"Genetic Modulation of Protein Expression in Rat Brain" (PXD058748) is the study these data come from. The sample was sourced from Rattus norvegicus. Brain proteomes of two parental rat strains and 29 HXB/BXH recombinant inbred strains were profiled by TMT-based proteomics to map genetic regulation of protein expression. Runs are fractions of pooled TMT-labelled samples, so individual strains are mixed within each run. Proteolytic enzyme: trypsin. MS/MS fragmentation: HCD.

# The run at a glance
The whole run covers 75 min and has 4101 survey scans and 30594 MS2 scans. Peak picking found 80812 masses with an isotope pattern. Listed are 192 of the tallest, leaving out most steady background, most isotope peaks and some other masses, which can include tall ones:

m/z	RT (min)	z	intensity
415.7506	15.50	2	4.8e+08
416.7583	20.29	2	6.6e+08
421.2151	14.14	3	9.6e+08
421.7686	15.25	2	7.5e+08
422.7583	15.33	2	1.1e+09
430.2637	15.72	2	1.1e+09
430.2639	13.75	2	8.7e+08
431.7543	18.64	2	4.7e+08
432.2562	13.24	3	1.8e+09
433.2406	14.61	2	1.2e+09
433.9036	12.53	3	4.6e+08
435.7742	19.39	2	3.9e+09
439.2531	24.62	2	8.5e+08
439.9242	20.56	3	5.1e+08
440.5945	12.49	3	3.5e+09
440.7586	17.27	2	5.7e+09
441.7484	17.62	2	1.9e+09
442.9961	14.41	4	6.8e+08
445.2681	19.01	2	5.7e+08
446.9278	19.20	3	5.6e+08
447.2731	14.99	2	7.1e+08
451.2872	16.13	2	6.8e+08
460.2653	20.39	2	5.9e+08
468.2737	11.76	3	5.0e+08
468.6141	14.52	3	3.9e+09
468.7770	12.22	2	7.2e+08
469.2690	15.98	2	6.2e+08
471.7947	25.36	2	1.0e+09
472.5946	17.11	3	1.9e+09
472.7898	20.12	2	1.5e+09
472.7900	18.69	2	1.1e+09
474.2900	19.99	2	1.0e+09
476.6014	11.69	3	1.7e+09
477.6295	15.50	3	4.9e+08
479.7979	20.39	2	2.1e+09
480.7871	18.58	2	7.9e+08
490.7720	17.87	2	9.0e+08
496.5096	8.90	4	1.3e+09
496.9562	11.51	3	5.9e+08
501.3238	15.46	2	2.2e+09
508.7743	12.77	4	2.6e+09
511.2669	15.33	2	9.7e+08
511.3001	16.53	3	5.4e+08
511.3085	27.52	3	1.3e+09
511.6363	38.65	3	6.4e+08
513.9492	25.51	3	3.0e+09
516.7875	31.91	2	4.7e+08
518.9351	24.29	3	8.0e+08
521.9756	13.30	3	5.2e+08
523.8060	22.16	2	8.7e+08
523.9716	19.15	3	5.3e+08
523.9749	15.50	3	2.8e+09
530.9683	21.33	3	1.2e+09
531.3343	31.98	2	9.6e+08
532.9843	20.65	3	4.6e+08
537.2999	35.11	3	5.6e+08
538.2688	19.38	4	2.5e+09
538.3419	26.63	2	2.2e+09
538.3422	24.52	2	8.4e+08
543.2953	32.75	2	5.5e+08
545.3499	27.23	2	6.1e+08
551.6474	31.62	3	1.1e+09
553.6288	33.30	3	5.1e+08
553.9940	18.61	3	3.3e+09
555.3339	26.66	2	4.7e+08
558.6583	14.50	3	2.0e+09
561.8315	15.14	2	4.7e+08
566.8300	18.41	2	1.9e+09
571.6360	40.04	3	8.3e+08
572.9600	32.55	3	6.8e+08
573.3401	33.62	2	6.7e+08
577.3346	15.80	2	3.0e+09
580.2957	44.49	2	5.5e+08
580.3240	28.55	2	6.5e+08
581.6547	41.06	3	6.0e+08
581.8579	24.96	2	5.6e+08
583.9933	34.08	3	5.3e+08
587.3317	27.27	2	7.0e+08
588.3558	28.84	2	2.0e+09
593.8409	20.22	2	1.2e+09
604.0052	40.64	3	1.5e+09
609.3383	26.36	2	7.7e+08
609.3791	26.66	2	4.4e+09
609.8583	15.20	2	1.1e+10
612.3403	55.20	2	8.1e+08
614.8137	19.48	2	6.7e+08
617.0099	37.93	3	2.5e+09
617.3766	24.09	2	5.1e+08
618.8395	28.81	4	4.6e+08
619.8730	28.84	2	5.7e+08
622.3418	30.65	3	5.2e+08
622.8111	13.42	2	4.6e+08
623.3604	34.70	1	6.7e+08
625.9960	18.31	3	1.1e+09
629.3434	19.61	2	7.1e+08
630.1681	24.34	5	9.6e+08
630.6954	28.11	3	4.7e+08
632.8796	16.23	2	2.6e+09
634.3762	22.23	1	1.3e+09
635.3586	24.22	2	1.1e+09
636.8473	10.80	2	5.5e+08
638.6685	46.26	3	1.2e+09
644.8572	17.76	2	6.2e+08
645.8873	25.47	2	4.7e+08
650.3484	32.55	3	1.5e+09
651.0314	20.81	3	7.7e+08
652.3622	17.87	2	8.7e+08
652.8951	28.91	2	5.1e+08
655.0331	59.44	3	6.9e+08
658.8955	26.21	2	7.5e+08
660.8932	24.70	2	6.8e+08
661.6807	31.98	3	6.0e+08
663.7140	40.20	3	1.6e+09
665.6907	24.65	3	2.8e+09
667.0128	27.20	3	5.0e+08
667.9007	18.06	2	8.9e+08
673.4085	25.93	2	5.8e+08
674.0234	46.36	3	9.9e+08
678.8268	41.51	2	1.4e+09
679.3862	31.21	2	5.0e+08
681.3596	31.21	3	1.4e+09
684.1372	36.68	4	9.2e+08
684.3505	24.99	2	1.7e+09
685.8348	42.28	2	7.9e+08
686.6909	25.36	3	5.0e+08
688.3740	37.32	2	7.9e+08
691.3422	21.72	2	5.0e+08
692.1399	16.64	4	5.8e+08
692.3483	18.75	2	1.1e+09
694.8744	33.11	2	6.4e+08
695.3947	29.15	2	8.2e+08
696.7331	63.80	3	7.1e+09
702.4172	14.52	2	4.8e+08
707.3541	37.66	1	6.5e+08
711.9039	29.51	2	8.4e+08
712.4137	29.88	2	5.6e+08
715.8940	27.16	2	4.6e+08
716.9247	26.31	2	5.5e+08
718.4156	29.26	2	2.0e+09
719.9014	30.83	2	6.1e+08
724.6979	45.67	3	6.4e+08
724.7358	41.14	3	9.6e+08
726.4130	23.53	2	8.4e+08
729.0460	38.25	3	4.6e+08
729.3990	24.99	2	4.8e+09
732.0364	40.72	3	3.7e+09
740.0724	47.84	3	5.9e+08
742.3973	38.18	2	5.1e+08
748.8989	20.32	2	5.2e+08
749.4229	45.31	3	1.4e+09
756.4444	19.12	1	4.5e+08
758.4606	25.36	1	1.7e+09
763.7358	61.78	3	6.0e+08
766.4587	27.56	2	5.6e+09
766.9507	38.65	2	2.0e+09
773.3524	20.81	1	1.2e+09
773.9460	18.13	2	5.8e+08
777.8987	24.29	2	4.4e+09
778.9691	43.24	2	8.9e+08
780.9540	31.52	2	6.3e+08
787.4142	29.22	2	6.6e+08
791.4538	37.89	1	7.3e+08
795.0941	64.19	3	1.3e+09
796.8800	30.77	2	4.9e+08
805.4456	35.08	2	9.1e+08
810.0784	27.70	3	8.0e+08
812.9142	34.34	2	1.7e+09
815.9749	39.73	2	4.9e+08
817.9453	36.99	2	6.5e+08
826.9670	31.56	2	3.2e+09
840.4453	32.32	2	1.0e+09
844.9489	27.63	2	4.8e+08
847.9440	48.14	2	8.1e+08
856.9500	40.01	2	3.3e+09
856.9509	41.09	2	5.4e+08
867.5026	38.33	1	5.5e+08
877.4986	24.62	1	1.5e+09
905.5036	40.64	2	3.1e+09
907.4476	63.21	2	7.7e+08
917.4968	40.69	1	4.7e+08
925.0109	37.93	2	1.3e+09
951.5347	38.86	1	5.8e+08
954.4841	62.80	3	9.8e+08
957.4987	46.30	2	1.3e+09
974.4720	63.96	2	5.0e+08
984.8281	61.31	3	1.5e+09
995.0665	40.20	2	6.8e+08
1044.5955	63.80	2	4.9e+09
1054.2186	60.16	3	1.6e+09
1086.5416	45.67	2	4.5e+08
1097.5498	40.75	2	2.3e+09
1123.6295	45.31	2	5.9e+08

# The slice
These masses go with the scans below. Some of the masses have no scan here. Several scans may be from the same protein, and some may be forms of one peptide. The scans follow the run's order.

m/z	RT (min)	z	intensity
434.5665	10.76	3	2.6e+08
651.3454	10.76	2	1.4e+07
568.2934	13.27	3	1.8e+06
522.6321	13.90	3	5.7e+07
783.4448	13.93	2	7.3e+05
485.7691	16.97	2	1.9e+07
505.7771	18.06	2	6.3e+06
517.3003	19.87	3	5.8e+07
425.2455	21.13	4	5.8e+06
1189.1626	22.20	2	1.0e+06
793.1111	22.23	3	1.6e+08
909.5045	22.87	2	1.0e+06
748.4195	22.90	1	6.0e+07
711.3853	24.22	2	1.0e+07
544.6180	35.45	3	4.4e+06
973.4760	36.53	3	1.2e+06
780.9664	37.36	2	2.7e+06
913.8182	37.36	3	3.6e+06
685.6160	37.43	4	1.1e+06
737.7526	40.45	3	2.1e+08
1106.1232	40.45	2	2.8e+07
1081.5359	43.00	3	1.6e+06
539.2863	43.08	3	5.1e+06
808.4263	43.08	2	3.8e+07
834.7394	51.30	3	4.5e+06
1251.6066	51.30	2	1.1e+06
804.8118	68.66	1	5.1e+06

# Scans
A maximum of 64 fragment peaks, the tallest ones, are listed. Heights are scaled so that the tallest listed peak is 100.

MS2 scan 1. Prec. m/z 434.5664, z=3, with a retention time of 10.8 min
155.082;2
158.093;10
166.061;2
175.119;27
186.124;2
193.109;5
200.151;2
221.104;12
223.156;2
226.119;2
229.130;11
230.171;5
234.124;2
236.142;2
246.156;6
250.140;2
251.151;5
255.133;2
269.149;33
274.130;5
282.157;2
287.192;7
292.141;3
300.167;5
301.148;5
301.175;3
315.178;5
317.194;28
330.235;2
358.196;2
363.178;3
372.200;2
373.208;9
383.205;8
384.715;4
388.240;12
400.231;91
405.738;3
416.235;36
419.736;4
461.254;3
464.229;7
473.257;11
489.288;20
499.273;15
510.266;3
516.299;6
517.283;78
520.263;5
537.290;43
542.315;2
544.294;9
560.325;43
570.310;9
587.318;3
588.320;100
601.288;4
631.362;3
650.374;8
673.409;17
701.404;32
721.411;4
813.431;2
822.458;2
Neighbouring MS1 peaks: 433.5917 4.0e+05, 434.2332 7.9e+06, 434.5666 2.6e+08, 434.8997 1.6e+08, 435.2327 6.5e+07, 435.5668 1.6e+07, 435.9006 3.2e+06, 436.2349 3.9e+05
Match: (+229.16)-GETALHM(+15.99)AAR
Estimated probability: 99%
Other candidates: none
From: Ankyrin 2 (Ank2, A0A0G2KAS9)
Ion assignments:
158.093 y1-NH3
175.119 y1
223.156 internal-LH-CO
229.130 y2-NH3
230.171 intact tag
246.156 y2
251.151 internal-LH
269.149 y5-CH4SO²⁺
287.192 b1
300.167 y3-NH3
301.148 y5²⁺
317.194 y3
388.240 a2
400.231 y4-CH4SO
416.235 b2
419.736 b6²⁺
464.229 y4
489.288 a3
499.273 b3-H2O
517.283 b3
537.290 y5-CH4SO
560.325 a4
570.310 b4-H2O
588.320 b4
601.288 y5
650.374 y6-CH4SO
673.409 a5
701.404 b5
721.411 y7-CH4SO
822.458 y8-CH4SO

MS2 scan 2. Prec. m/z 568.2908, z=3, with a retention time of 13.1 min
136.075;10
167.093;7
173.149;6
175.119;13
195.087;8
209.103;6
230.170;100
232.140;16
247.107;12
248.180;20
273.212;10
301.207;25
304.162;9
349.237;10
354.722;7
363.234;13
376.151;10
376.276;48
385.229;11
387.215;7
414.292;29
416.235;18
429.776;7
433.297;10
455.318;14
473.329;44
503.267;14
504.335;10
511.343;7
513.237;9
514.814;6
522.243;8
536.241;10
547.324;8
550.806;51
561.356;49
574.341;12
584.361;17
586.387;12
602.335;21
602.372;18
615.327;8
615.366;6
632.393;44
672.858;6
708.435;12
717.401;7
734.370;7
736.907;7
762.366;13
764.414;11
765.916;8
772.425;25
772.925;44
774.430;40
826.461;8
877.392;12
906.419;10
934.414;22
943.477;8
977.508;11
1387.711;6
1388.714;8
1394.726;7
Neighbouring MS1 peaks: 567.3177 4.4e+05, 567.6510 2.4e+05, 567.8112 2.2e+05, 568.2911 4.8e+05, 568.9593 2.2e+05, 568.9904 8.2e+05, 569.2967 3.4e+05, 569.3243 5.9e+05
Match: (+229.16)-ADSVC(+57.02)DGHAGQK(+229.16)
Estimated probability: 99%
Other candidates: none
From: Isoform 3 of Breast carcinoma-amplified sequence 1 homolog (Bcas1, Q3ZB98-3) (or a close relative)
Ion assignments:
230.170 intact tag
273.212 a1
301.207 b1
376.276 y1
385.229 y5²⁺
416.235 b2
503.267 b3
504.335 y2
536.241 b8²⁺
561.356 y3
574.341 a4
602.335 b4
615.366 y4-NH3
632.393 y4
734.370 a5
762.366 b5
877.392 b6
906.419 a7
934.414 b7

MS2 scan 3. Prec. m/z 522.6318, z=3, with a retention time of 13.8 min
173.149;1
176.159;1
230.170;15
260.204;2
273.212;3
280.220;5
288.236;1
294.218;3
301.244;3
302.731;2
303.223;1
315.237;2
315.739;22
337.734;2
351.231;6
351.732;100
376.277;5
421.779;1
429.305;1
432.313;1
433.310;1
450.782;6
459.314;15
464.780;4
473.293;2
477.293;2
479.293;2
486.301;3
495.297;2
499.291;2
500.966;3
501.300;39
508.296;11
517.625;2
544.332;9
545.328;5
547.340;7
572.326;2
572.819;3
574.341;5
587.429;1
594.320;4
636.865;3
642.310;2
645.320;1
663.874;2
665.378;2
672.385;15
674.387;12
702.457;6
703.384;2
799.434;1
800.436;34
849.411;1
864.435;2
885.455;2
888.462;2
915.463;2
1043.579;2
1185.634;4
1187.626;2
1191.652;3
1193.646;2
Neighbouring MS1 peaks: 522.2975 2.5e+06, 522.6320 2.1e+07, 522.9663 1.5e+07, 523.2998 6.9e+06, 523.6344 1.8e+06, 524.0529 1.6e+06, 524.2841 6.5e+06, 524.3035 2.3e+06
Match: (+229.16)-K(+229.16)DPEDM(+15.99)K(+229.16)
Estimated probability: 98%
Other candidates: none
From: Isoform 3 of Breast carcinoma-amplified sequence 1 homolog (Bcas1, Q3ZB98-3) (or a close relative)
Ion assignments:
230.170 intact tag
294.218 b1²⁺
351.732 b2²⁺
376.277 y1
459.314 y2-CH4SO
464.780 b4²⁺
501.300 precursor-CH4SO³⁺
574.341 y3-CH4SO
587.429 b1
702.457 b2
703.384 y4-CH4SO
800.436 y5-CH4SO
864.435 y5
915.463 y6-CH4SO
1043.579 b5

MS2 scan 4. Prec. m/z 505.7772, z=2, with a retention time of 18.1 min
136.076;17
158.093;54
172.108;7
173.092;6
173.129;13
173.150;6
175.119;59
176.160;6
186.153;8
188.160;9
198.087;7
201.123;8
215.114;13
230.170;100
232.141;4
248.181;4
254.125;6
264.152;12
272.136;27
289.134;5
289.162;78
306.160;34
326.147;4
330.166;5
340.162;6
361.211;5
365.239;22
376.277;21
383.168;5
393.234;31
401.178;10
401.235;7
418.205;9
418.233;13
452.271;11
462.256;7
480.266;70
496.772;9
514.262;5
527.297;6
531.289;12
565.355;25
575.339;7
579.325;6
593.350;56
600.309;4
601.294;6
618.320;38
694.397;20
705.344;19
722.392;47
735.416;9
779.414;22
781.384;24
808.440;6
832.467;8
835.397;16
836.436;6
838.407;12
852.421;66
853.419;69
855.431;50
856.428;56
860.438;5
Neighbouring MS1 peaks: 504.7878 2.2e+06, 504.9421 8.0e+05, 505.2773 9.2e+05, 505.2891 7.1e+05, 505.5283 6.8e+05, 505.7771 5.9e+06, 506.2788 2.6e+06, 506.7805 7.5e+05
Match: (+229.16)-YSLEGGR
Estimated probability: 99%
Other candidates: none
From: Ankyrin 2 (Ank2, A0A0G2KAS9)
Ion assignments:
136.076 imm Y
158.093 y1-NH3
173.129 internal-SL-CO
175.119 y1
201.123 internal-SL
215.114 y2-NH3
230.170 intact tag
232.141 y2
272.136 y3-NH3
289.162 y3
330.166 internal-SLE
365.239 a1
393.234 b1
401.178 y4-NH3
418.205 y4
452.271 a2
462.256 b2-H2O
480.266 b2
496.772 precursor-H2O²⁺
514.262 y5-NH3
531.289 y5
565.355 a3
575.339 b3-H2O
593.350 b3
600.309 y6-H2O
601.294 y6-NH3
618.320 y6
694.397 a4
722.392 b4
779.414 b5
808.440 a6
836.436 b6

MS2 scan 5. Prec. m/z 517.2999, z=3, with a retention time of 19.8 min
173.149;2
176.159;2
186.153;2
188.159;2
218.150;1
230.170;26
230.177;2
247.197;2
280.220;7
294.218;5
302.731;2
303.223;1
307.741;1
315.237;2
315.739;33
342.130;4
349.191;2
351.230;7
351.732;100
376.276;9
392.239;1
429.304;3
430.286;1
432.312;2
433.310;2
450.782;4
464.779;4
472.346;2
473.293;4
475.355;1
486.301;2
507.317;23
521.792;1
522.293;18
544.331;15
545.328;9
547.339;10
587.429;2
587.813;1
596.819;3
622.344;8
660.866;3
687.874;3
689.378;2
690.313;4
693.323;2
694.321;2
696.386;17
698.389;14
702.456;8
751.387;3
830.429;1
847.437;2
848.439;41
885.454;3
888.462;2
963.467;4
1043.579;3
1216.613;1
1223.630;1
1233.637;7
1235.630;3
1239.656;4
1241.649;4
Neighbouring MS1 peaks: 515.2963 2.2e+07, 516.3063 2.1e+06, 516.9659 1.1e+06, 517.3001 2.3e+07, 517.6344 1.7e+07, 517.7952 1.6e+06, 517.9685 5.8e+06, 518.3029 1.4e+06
Compared with scan 3, the neutral mass is about 16.00 Da lighter. Recurring here: scan 3's b1, b1²⁺, b2, b2²⁺, b4²⁺, b5 and y1. Moved by the same mass: that scan's y5 to 848.439.
Match: (+229.16)-K(+229.16)DPEDMK(+229.16)
Estimated probability: 99%
Other candidates: none
From: Isoform 3 of Breast carcinoma-amplified sequence 1 homolog (Bcas1, Q3ZB98-3) (or a close relative)
Ion assignments:
230.170 intact tag
294.218 b1²⁺
342.130 internal-DPE
351.732 b2²⁺
376.276 y1
464.779 b4²⁺
507.317 y2
522.293 b5²⁺
587.429 b1
587.813 b6²⁺
622.344 y3
702.456 b2
751.387 y4
830.429 y5-H2O
848.439 y5
963.467 y6
1043.579 b5

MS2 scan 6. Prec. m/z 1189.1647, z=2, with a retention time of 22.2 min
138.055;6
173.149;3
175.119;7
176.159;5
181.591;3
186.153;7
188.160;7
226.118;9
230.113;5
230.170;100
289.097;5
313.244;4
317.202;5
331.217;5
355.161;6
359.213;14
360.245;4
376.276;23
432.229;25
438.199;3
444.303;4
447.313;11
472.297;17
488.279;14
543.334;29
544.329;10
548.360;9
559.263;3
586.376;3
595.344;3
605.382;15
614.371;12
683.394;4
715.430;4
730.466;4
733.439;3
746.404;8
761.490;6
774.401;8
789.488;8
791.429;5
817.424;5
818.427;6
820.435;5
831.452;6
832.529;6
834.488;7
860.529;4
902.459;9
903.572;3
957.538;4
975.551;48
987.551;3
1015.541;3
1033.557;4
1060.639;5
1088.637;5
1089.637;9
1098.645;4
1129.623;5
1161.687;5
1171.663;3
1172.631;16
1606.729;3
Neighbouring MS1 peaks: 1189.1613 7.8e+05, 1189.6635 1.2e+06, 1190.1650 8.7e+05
Match: (+229.16)-SDK(+229.16)ADLTPQETQGTAK(+229.16)
Estimated probability: 99%
Other candidates: none
From: Isoform 3 of Breast carcinoma-amplified sequence 1 homolog (Bcas1, Q3ZB98-3) (or a close relative)
Ion assignments:
230.113 internal-GTA
230.170 intact tag
317.202 b1
355.161 internal-PQE
376.276 y1
432.229 b2
447.313 y2
544.329 internal-DK(+229.16)A
548.360 y3
605.382 y4
715.430 y5-H2O
733.439 y5
761.490 a3
789.488 b3
832.529 a4
834.488 y6
860.529 b4
957.538 b5-H2O
975.551 b5
1060.639 a6
1088.637 b6
1171.663 b7-H2O

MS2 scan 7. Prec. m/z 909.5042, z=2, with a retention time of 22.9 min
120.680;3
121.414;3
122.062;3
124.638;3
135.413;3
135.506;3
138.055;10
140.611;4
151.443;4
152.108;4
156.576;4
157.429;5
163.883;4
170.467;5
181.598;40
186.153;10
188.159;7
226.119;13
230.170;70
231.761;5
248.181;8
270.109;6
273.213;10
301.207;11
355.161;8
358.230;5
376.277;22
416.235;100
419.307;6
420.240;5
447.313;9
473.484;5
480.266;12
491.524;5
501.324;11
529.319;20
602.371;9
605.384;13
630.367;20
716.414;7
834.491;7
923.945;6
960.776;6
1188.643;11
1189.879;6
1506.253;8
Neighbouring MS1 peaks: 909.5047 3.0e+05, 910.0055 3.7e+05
Against scan 6, this peptide measures about 559.32 Da lighter. The peaks in common include that scan's y1, y2, y4 and y6. Shifted by that mass: that scan's b4 to 301.207 (b1 here), b5 to 416.235 (b2 here), b6 to 529.319 (b3 here).
Match: (+229.16)-ADLTPQETQGTAK(+229.16)
Estimated probability: 99%
Other candidates: none
From: Isoform 3 of Breast carcinoma-amplified sequence 1 homolog (Bcas1, Q3ZB98-3) (or a close relative)
Ion assignments:
226.119 internal-PQ
230.170 intact tag
273.213 a1
301.207 b1
355.161 internal-PQE
376.277 y1
416.235 b2
447.313 y2
501.324 a3
529.319 b3
602.371 a4
605.384 y4
630.367 b4
716.414 y5-NH3
834.491 y6
1188.643 y9

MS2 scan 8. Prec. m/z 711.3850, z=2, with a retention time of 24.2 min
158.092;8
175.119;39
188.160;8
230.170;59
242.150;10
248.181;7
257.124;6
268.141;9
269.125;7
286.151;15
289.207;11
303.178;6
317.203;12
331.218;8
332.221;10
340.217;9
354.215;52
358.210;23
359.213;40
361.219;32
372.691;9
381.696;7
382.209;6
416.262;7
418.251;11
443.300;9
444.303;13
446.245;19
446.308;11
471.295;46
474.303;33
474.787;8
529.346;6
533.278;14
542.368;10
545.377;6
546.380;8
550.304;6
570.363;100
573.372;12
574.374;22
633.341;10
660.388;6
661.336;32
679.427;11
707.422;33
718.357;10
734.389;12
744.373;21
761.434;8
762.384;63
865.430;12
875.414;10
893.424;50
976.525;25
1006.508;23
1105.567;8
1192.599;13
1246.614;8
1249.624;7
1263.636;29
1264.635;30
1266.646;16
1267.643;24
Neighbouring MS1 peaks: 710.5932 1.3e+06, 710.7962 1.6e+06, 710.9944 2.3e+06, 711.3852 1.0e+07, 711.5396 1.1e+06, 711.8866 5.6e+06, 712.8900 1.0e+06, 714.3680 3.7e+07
Match: (+229.16)-SESQTMLLQR
Estimated probability: 99%
Other candidates: none
From: Serine/threonine-protein kinase LMTK2 (Lmtk2, D3ZBH5)
Ion assignments:
158.092 y1-NH3
175.119 y1
230.170 intact tag
286.151 y2-NH3
289.207 a1
303.178 y2
317.203 b1
416.262 y3
418.251 a2
446.245 b2
529.346 y4
533.278 b3
633.341 a4
660.388 y5
661.336 b4
734.389 a5
744.373 b5-H2O
761.434 y6
762.384 b5
865.430 a6
875.414 b6-H2O
893.424 b6
976.525 y8
1006.508 b7
1105.567 y9

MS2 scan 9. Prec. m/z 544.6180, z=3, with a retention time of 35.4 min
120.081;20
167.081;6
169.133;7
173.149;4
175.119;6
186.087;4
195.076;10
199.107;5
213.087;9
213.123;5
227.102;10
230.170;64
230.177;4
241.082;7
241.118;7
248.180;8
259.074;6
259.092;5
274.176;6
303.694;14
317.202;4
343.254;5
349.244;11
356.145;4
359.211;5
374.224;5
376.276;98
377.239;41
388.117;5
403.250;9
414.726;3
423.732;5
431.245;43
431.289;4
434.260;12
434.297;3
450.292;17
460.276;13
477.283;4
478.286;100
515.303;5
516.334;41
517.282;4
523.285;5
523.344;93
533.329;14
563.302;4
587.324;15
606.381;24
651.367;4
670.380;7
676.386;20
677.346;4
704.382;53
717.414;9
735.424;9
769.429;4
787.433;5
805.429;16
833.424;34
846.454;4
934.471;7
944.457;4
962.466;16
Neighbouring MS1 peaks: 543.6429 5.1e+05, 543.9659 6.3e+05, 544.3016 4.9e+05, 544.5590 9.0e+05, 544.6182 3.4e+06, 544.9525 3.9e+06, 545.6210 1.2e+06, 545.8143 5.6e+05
Match: (+229.16)-FTPEEEM(+15.99)FK(+229.16)
Estimated probability: 99%
Other candidates: none
From: Ankyrin 2 (Ank2, A0A0G2KAS9)
Ion assignments:
120.081 imm F
199.107 internal-TP
227.102 internal-PE
230.170 intact tag
241.082 internal-EE-H2O
259.092 internal-EE
349.244 a1
356.145 internal-PEE
376.276 y1
377.239 b1
450.292 a2
460.276 b2-H2O
478.286 b2
523.285 precursor-CH4SO³⁺
523.344 y2
606.381 y3-CH4SO
670.380 y3
676.386 a4
704.382 b4
735.424 y4-CH4SO
805.429 a5
833.424 b5
934.471 a6
944.457 b6-H2O
962.466 b6

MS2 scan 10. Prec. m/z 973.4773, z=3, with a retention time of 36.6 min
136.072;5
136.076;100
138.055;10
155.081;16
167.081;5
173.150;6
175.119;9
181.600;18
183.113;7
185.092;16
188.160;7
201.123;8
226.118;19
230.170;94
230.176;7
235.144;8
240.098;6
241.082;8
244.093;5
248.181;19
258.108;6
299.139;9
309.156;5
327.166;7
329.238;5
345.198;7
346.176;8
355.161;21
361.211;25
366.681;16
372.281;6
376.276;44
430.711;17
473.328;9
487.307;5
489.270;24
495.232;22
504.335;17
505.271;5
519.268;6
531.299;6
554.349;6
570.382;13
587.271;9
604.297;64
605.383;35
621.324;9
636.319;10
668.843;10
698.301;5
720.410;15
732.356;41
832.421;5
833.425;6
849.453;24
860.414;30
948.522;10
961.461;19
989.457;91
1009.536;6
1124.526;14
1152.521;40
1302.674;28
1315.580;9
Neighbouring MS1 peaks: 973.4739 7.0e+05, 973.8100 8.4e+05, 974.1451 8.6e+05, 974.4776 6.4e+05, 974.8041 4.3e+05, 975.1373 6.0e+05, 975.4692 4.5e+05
Match: (+229.16)-MQDQQEYYVTTPGAEVEDTQK(+229.16)
Estimated probability: 99%
Other candidates: none
From: Ankyrin 2 (Ank2, A0A0G2KAS9)
Ion assignments:
136.076 imm Y
155.081 internal-PG
183.113 internal-VT-H2O
201.123 internal-VT
226.118 internal-PGA
230.170 intact tag
240.098 internal-QE-H2O
244.093 internal-QD
258.108 internal-QE
327.166 internal-TPGA
355.161 internal-PGAE
361.211 b1
376.276 y1
487.307 y2-NH3
489.270 b2
504.335 y2
587.271 b3-NH3
604.297 b3
605.383 y3
720.410 y4
732.356 b4
832.421 y5-NH3
849.453 y5
860.414 b5
948.522 y6
961.461 a6
989.457 b6
1124.526 a7
1152.521 b7
1302.674 y10
1315.580 b8

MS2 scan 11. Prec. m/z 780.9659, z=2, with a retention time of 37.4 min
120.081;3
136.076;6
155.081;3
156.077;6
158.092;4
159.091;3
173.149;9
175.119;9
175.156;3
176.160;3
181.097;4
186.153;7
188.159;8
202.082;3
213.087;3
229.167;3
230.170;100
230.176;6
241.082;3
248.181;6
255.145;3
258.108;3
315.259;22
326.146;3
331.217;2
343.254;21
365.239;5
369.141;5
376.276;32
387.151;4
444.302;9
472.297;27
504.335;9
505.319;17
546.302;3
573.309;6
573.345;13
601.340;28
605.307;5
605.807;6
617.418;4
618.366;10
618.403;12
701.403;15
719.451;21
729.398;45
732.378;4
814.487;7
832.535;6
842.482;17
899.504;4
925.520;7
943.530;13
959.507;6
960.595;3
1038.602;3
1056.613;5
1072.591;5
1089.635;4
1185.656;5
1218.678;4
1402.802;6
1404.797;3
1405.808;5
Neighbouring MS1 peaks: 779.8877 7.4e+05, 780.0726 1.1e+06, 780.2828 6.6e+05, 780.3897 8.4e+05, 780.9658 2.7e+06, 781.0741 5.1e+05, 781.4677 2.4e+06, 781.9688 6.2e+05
Match: (+229.16)-IEEQITLEK(+229.16)
Estimated probability: 50%
Other candidates: (+229.16)-IEEQLTLEK(+229.16) - 50%
From: Leukocyte elastase inhibitor A (Serpinb1a, Q4G075)
Ion assignments for the leading candidate:
230.170 intact tag
258.108 internal-EQ
315.259 a1
343.254 b1
369.141 internal-EEQ-H2O
376.276 y1
387.151 internal-EEQ
444.302 a2
472.297 b2
505.319 y2
573.345 a3
601.340 b3
618.403 y3
701.403 a4
719.451 y4
729.398 b4
814.487 a5
832.535 y5
842.482 b5
925.520 b6-H2O
943.530 b6
960.595 y6
1038.602 b7-H2O
1056.613 b7
1089.635 y7
1185.656 b8
1218.678 y8

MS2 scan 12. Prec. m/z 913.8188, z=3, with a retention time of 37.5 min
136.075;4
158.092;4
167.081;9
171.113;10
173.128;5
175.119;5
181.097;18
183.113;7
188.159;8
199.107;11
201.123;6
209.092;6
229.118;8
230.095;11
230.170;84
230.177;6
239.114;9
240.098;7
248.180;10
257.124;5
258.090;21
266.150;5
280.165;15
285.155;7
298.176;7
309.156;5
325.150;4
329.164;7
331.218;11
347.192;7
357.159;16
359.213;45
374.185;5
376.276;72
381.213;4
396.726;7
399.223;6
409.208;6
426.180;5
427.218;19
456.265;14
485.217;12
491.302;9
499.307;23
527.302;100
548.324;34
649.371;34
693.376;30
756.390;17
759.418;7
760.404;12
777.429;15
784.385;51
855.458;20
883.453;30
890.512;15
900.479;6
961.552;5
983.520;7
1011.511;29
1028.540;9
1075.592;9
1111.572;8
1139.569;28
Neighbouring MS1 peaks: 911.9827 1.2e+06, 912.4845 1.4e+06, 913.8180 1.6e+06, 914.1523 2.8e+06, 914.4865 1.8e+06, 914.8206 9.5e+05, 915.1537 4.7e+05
Match: (+229.16)-EPAPC(+57.02)VQQPTVEVNALQTGDK(+229.16)
Estimated probability: 99%
Other candidates: none
From: Isoform 3 of Breast carcinoma-amplified sequence 1 homolog (Bcas1, Q3ZB98-3) (or a close relative)
Ion assignments:
171.113 internal-PT-CO
173.128 internal-TV-CO
181.097 internal-PT-H2O
183.113 internal-TV-H2O
199.107 internal-PT
201.123 internal-TV
229.118 internal-VE
230.095 internal-PC(+57.02)-CO
230.170 intact tag
257.124 internal-QQ
258.090 internal-PC(+57.02)
266.150 y3-NH3²⁺
280.165 internal-PTV-H2O
285.155 internal-VNA
298.176 internal-PTV
331.218 a1
357.159 internal-PC(+57.02)V
359.213 b1
376.276 y1
426.180 internal-PAPC(+57.02)
427.218 internal-PTVE
456.265 b2
485.217 internal-PC(+57.02)VQ
491.302 y2
499.307 a3
527.302 b3
548.324 y3
649.371 y4
693.376 y11-NH3²⁺
756.390 a5
759.418 y5-H2O
760.404 y5-NH3
777.429 y5
784.385 b5
855.458 a6
883.453 b6
890.512 y6
961.552 y7
983.520 a7
1011.511 b7
1075.592 y8
1111.572 a8
1139.569 b8

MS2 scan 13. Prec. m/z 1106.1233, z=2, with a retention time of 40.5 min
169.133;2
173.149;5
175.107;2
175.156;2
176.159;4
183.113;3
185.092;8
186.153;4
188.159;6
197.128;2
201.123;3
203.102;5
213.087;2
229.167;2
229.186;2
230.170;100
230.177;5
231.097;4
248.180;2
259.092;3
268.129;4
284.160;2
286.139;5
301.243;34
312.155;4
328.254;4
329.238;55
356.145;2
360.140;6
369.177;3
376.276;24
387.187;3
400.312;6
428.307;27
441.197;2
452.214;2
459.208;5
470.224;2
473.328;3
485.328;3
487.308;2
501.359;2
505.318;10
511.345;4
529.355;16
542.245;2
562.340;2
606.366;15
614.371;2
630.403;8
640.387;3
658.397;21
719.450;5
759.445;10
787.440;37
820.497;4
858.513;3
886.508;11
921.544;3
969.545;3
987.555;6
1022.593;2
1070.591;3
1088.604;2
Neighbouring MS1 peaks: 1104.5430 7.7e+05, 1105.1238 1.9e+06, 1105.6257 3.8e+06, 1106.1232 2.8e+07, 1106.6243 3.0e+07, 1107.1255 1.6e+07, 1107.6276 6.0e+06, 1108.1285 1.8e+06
Match: (+229.16)-VVTEEVTTTTTTITEK(+229.16)
Estimated probability: 99%
Other candidates: none
From: Ankyrin 2 (Ank2, A0A0G2KAS9)
Ion assignments:
175.107 internal-TT-CO
183.113 internal-VT-H2O
185.092 internal-TT-H2O
201.123 internal-VT
203.102 internal-TT
213.087 internal-TE-H2O
230.170 intact tag
231.097 internal-TE
259.092 internal-EE
301.243 a1
329.238 b1
360.140 internal-TEE
376.276 y1
400.312 a2
428.307 b2
459.208 internal-VTEE
487.308 y2-H2O
501.359 a3
505.318 y2
511.345 b3-H2O
529.355 b3
606.366 y3
630.403 a4
640.387 b4-H2O
658.397 b4
719.450 y4
759.445 a5
787.440 b5
820.497 y5
858.513 a6
886.508 b6
921.544 y6
969.545 b7-H2O
987.555 b7
1022.593 y7
1070.591 b8-H2O
1088.604 b8

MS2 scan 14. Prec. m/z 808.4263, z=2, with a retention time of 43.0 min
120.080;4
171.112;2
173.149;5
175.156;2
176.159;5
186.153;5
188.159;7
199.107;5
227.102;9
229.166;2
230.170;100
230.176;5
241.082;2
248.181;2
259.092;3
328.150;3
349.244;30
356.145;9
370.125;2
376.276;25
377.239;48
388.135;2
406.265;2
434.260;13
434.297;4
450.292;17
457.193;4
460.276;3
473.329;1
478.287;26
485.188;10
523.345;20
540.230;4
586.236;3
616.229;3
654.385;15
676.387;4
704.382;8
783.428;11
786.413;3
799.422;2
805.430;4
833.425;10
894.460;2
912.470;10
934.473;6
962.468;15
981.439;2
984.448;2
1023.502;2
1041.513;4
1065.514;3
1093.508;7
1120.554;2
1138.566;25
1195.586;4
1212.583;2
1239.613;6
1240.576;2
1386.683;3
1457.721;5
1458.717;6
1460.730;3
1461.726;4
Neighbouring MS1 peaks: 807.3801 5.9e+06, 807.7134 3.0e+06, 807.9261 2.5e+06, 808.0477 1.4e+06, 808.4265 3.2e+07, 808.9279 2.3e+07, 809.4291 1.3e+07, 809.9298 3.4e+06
Compared with scan 9, the neutral mass is about 15.99 Da lighter. Recurring here: scan 9's b1, b2, b4, b5, b6, y1 and y2. Shifted by that mass: scan 9's y3 to 654.385.
Match: (+229.16)-FTPEEEMFK(+229.16)
Estimated probability: 99%
Other candidates: none
From: Ankyrin 2 (Ank2, A0A0G2KAS9)
Ion assignments:
120.080 imm F
171.112 internal-TP-CO
199.107 internal-TP
227.102 internal-PE
230.170 intact tag
241.082 internal-EE-H2O
259.092 internal-EE
328.150 internal-TPE
349.244 a1
356.145 internal-PEE
370.125 internal-EEE-H2O
376.276 y1
377.239 b1
388.135 internal-EEE
450.292 a2
457.193 internal-TPEE
460.276 b2-H2O
478.287 b2
485.188 internal-PEEE
523.345 y2
616.229 internal-PEEEM
654.385 y3
676.387 a4
704.382 b4
783.428 y4
799.422 precursor-H2O²⁺
805.430 a5
833.425 b5
894.460 y5-H2O
912.470 y5
934.473 a6
962.468 b6
1023.502 y6-H2O
1041.513 y6
1065.514 a7
1093.508 b7
1120.554 y7-H2O
1138.566 y7
1212.583 a8
1239.613 y8
1240.576 b8

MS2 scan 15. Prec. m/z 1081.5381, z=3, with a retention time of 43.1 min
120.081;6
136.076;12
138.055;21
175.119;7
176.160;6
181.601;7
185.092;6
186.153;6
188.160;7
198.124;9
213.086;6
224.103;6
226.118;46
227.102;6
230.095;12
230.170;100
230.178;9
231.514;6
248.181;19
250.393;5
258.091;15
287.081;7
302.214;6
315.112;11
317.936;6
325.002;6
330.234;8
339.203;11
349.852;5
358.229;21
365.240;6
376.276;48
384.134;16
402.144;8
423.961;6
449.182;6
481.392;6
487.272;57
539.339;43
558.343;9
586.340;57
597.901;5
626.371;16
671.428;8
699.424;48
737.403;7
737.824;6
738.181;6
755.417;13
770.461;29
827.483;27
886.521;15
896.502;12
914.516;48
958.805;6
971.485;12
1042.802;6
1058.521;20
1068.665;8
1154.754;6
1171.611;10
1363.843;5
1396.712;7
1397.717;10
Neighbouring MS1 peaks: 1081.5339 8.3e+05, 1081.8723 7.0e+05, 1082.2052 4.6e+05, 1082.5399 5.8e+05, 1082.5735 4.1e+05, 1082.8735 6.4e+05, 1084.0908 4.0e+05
Match: (+229.16)-QEVIAGSPC(+57.02)GSLMEGTPQISSEESYK(+229.16)
Estimated probability: 99%
Other candidates: none
From: Ankyrin 2 (Ank2, A0A0G2KAS9)
Ion assignments:
136.076 imm Y
185.092 internal-SP
198.124 internal-PQ-CO
226.118 internal-PQ
230.095 internal-PC(+57.02)-CO
230.170 intact tag
258.091 internal-PC(+57.02)
315.112 internal-PC(+57.02)G
330.234 a1
339.203 internal-PQI
358.229 b1
376.276 y1
402.144 internal-GSPC(+57.02)
487.272 b2
539.339 y2
558.343 a3
586.340 b3
626.371 y3
671.428 a4
699.424 b4
737.403 y4-H2O
755.417 y4
770.461 b5
827.483 b6
886.521 a7
896.502 b7-H2O
914.516 b7
971.485 y6
1058.521 y7
1396.712 y10
1397.717 y10+i

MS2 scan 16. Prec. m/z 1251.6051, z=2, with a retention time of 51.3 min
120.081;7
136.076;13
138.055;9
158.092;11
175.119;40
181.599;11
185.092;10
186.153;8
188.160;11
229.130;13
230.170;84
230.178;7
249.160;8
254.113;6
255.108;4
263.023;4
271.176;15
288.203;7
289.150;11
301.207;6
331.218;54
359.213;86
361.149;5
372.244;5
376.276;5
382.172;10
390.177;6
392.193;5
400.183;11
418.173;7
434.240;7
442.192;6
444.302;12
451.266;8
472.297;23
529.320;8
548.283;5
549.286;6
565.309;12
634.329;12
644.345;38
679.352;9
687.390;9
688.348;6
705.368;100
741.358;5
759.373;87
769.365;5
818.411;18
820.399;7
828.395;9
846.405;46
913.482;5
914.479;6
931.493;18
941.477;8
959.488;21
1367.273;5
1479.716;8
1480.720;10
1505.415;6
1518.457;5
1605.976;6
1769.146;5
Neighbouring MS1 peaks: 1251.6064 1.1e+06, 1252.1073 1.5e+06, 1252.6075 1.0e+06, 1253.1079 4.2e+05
Match: (+229.16)-ELGDDSLPSSQFLDGM(+15.99)NYLR
Estimated probability: 99%
Other candidates: none
From: Ankyrin 2 (Ank2, A0A0G2KAS9)
Ion assignments:
120.081 imm F
136.076 imm Y
158.092 y1-NH3
175.119 y1
185.092 internal-PS
230.170 intact tag
271.176 y2-NH3
288.203 y2
331.218 a1
359.213 b1
400.183 internal-PSSQ
434.240 y3-NH3
444.302 a2
451.266 y3
472.297 b2
529.320 b3
548.283 y4-NH3
565.309 y4
644.345 b4
705.368 y6-CH4SO
741.358 b5-H2O
759.373 b5
769.365 y6
818.411 a6
820.399 y14-NH3²⁺
828.395 b6-H2O
846.405 b6
931.493 a7
941.477 b7-H2O
959.488 b7
1479.716 y13-CH4SO
1480.720 y13-CH4SO+i

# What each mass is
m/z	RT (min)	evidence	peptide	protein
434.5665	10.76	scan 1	(+229.16)-GETALHM(+15.99)AAR	Ank2
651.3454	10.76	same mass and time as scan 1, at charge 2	(+229.16)-GETALHM(+15.99)AAR	Ank2
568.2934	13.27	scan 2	(+229.16)-ADSVC(+57.02)DGHAGQK(+229.16)	Bcas1 (or a close relative)
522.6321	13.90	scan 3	(+229.16)-K(+229.16)DPEDM(+15.99)K(+229.16)	Bcas1 (or a close relative)
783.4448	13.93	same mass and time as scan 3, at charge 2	(+229.16)-K(+229.16)DPEDM(+15.99)K(+229.16)	Bcas1 (or a close relative)
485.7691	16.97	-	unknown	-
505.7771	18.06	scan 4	(+229.16)-YSLEGGR	Ank2
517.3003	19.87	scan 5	(+229.16)-K(+229.16)DPEDMK(+229.16)	Bcas1 (or a close relative)
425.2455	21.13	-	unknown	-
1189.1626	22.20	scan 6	(+229.16)-SDK(+229.16)ADLTPQETQGTAK(+229.16)	Bcas1 (or a close relative)
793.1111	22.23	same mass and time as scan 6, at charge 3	(+229.16)-SDK(+229.16)ADLTPQETQGTAK(+229.16)	Bcas1 (or a close relative)
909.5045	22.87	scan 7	(+229.16)-ADLTPQETQGTAK(+229.16)	Bcas1 (or a close relative)
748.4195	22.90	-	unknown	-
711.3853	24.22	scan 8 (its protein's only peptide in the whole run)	(+229.16)-SESQTMLLQR	Lmtk2 (rests on one peptide)
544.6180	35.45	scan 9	(+229.16)-FTPEEEM(+15.99)FK(+229.16)	Ank2
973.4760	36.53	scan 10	(+229.16)-MQDQQEYYVTTPGAEVEDTQK(+229.16)	Ank2
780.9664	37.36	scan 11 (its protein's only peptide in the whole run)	(+229.16)-IEEQITLEK(+229.16) (I or L uncertain)	Serpinb1a (rests on one peptide)
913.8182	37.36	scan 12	(+229.16)-EPAPC(+57.02)VQQPTVEVNALQTGDK(+229.16)	Bcas1 (or a close relative)
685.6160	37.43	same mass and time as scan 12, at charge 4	(+229.16)-EPAPC(+57.02)VQQPTVEVNALQTGDK(+229.16)	Bcas1 (or a close relative)
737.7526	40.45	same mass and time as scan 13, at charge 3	(+229.16)-VVTEEVTTTTTTITEK(+229.16)	Ank2
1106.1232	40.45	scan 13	(+229.16)-VVTEEVTTTTTTITEK(+229.16)	Ank2
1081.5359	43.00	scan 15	(+229.16)-QEVIAGSPC(+57.02)GSLMEGTPQISSEESYK(+229.16)	Ank2
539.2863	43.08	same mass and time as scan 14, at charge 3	(+229.16)-FTPEEEMFK(+229.16)	Ank2
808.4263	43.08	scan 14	(+229.16)-FTPEEEMFK(+229.16)	Ank2
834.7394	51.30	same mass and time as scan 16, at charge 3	(+229.16)-ELGDDSLPSSQFLDGM(+15.99)NYLR	Ank2
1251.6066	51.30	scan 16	(+229.16)-ELGDDSLPSSQFLDGM(+15.99)NYLR	Ank2
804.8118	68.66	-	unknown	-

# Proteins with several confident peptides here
- Scans 1, 4, 9, 10, 13, 14, 15 and 16: 7 peptides of Ankyrin 2 (Ank2, A0A0G2KAS9). These scans cover residues 479-488, 830-845, 884-910, 2224-2249, 2594-2602 and 3762-3782 of its 4013 residues.
- Scans 2, 3, 5, 6, 7 and 12: 5 peptides of Isoform 3 of Breast carcinoma-amplified sequence 1 homolog (Bcas1, Q3ZB98-3). These scans cover residues 304-310, 314-325, 368-383 and 493-513 of its 556 residues. Each could also come from a close relative.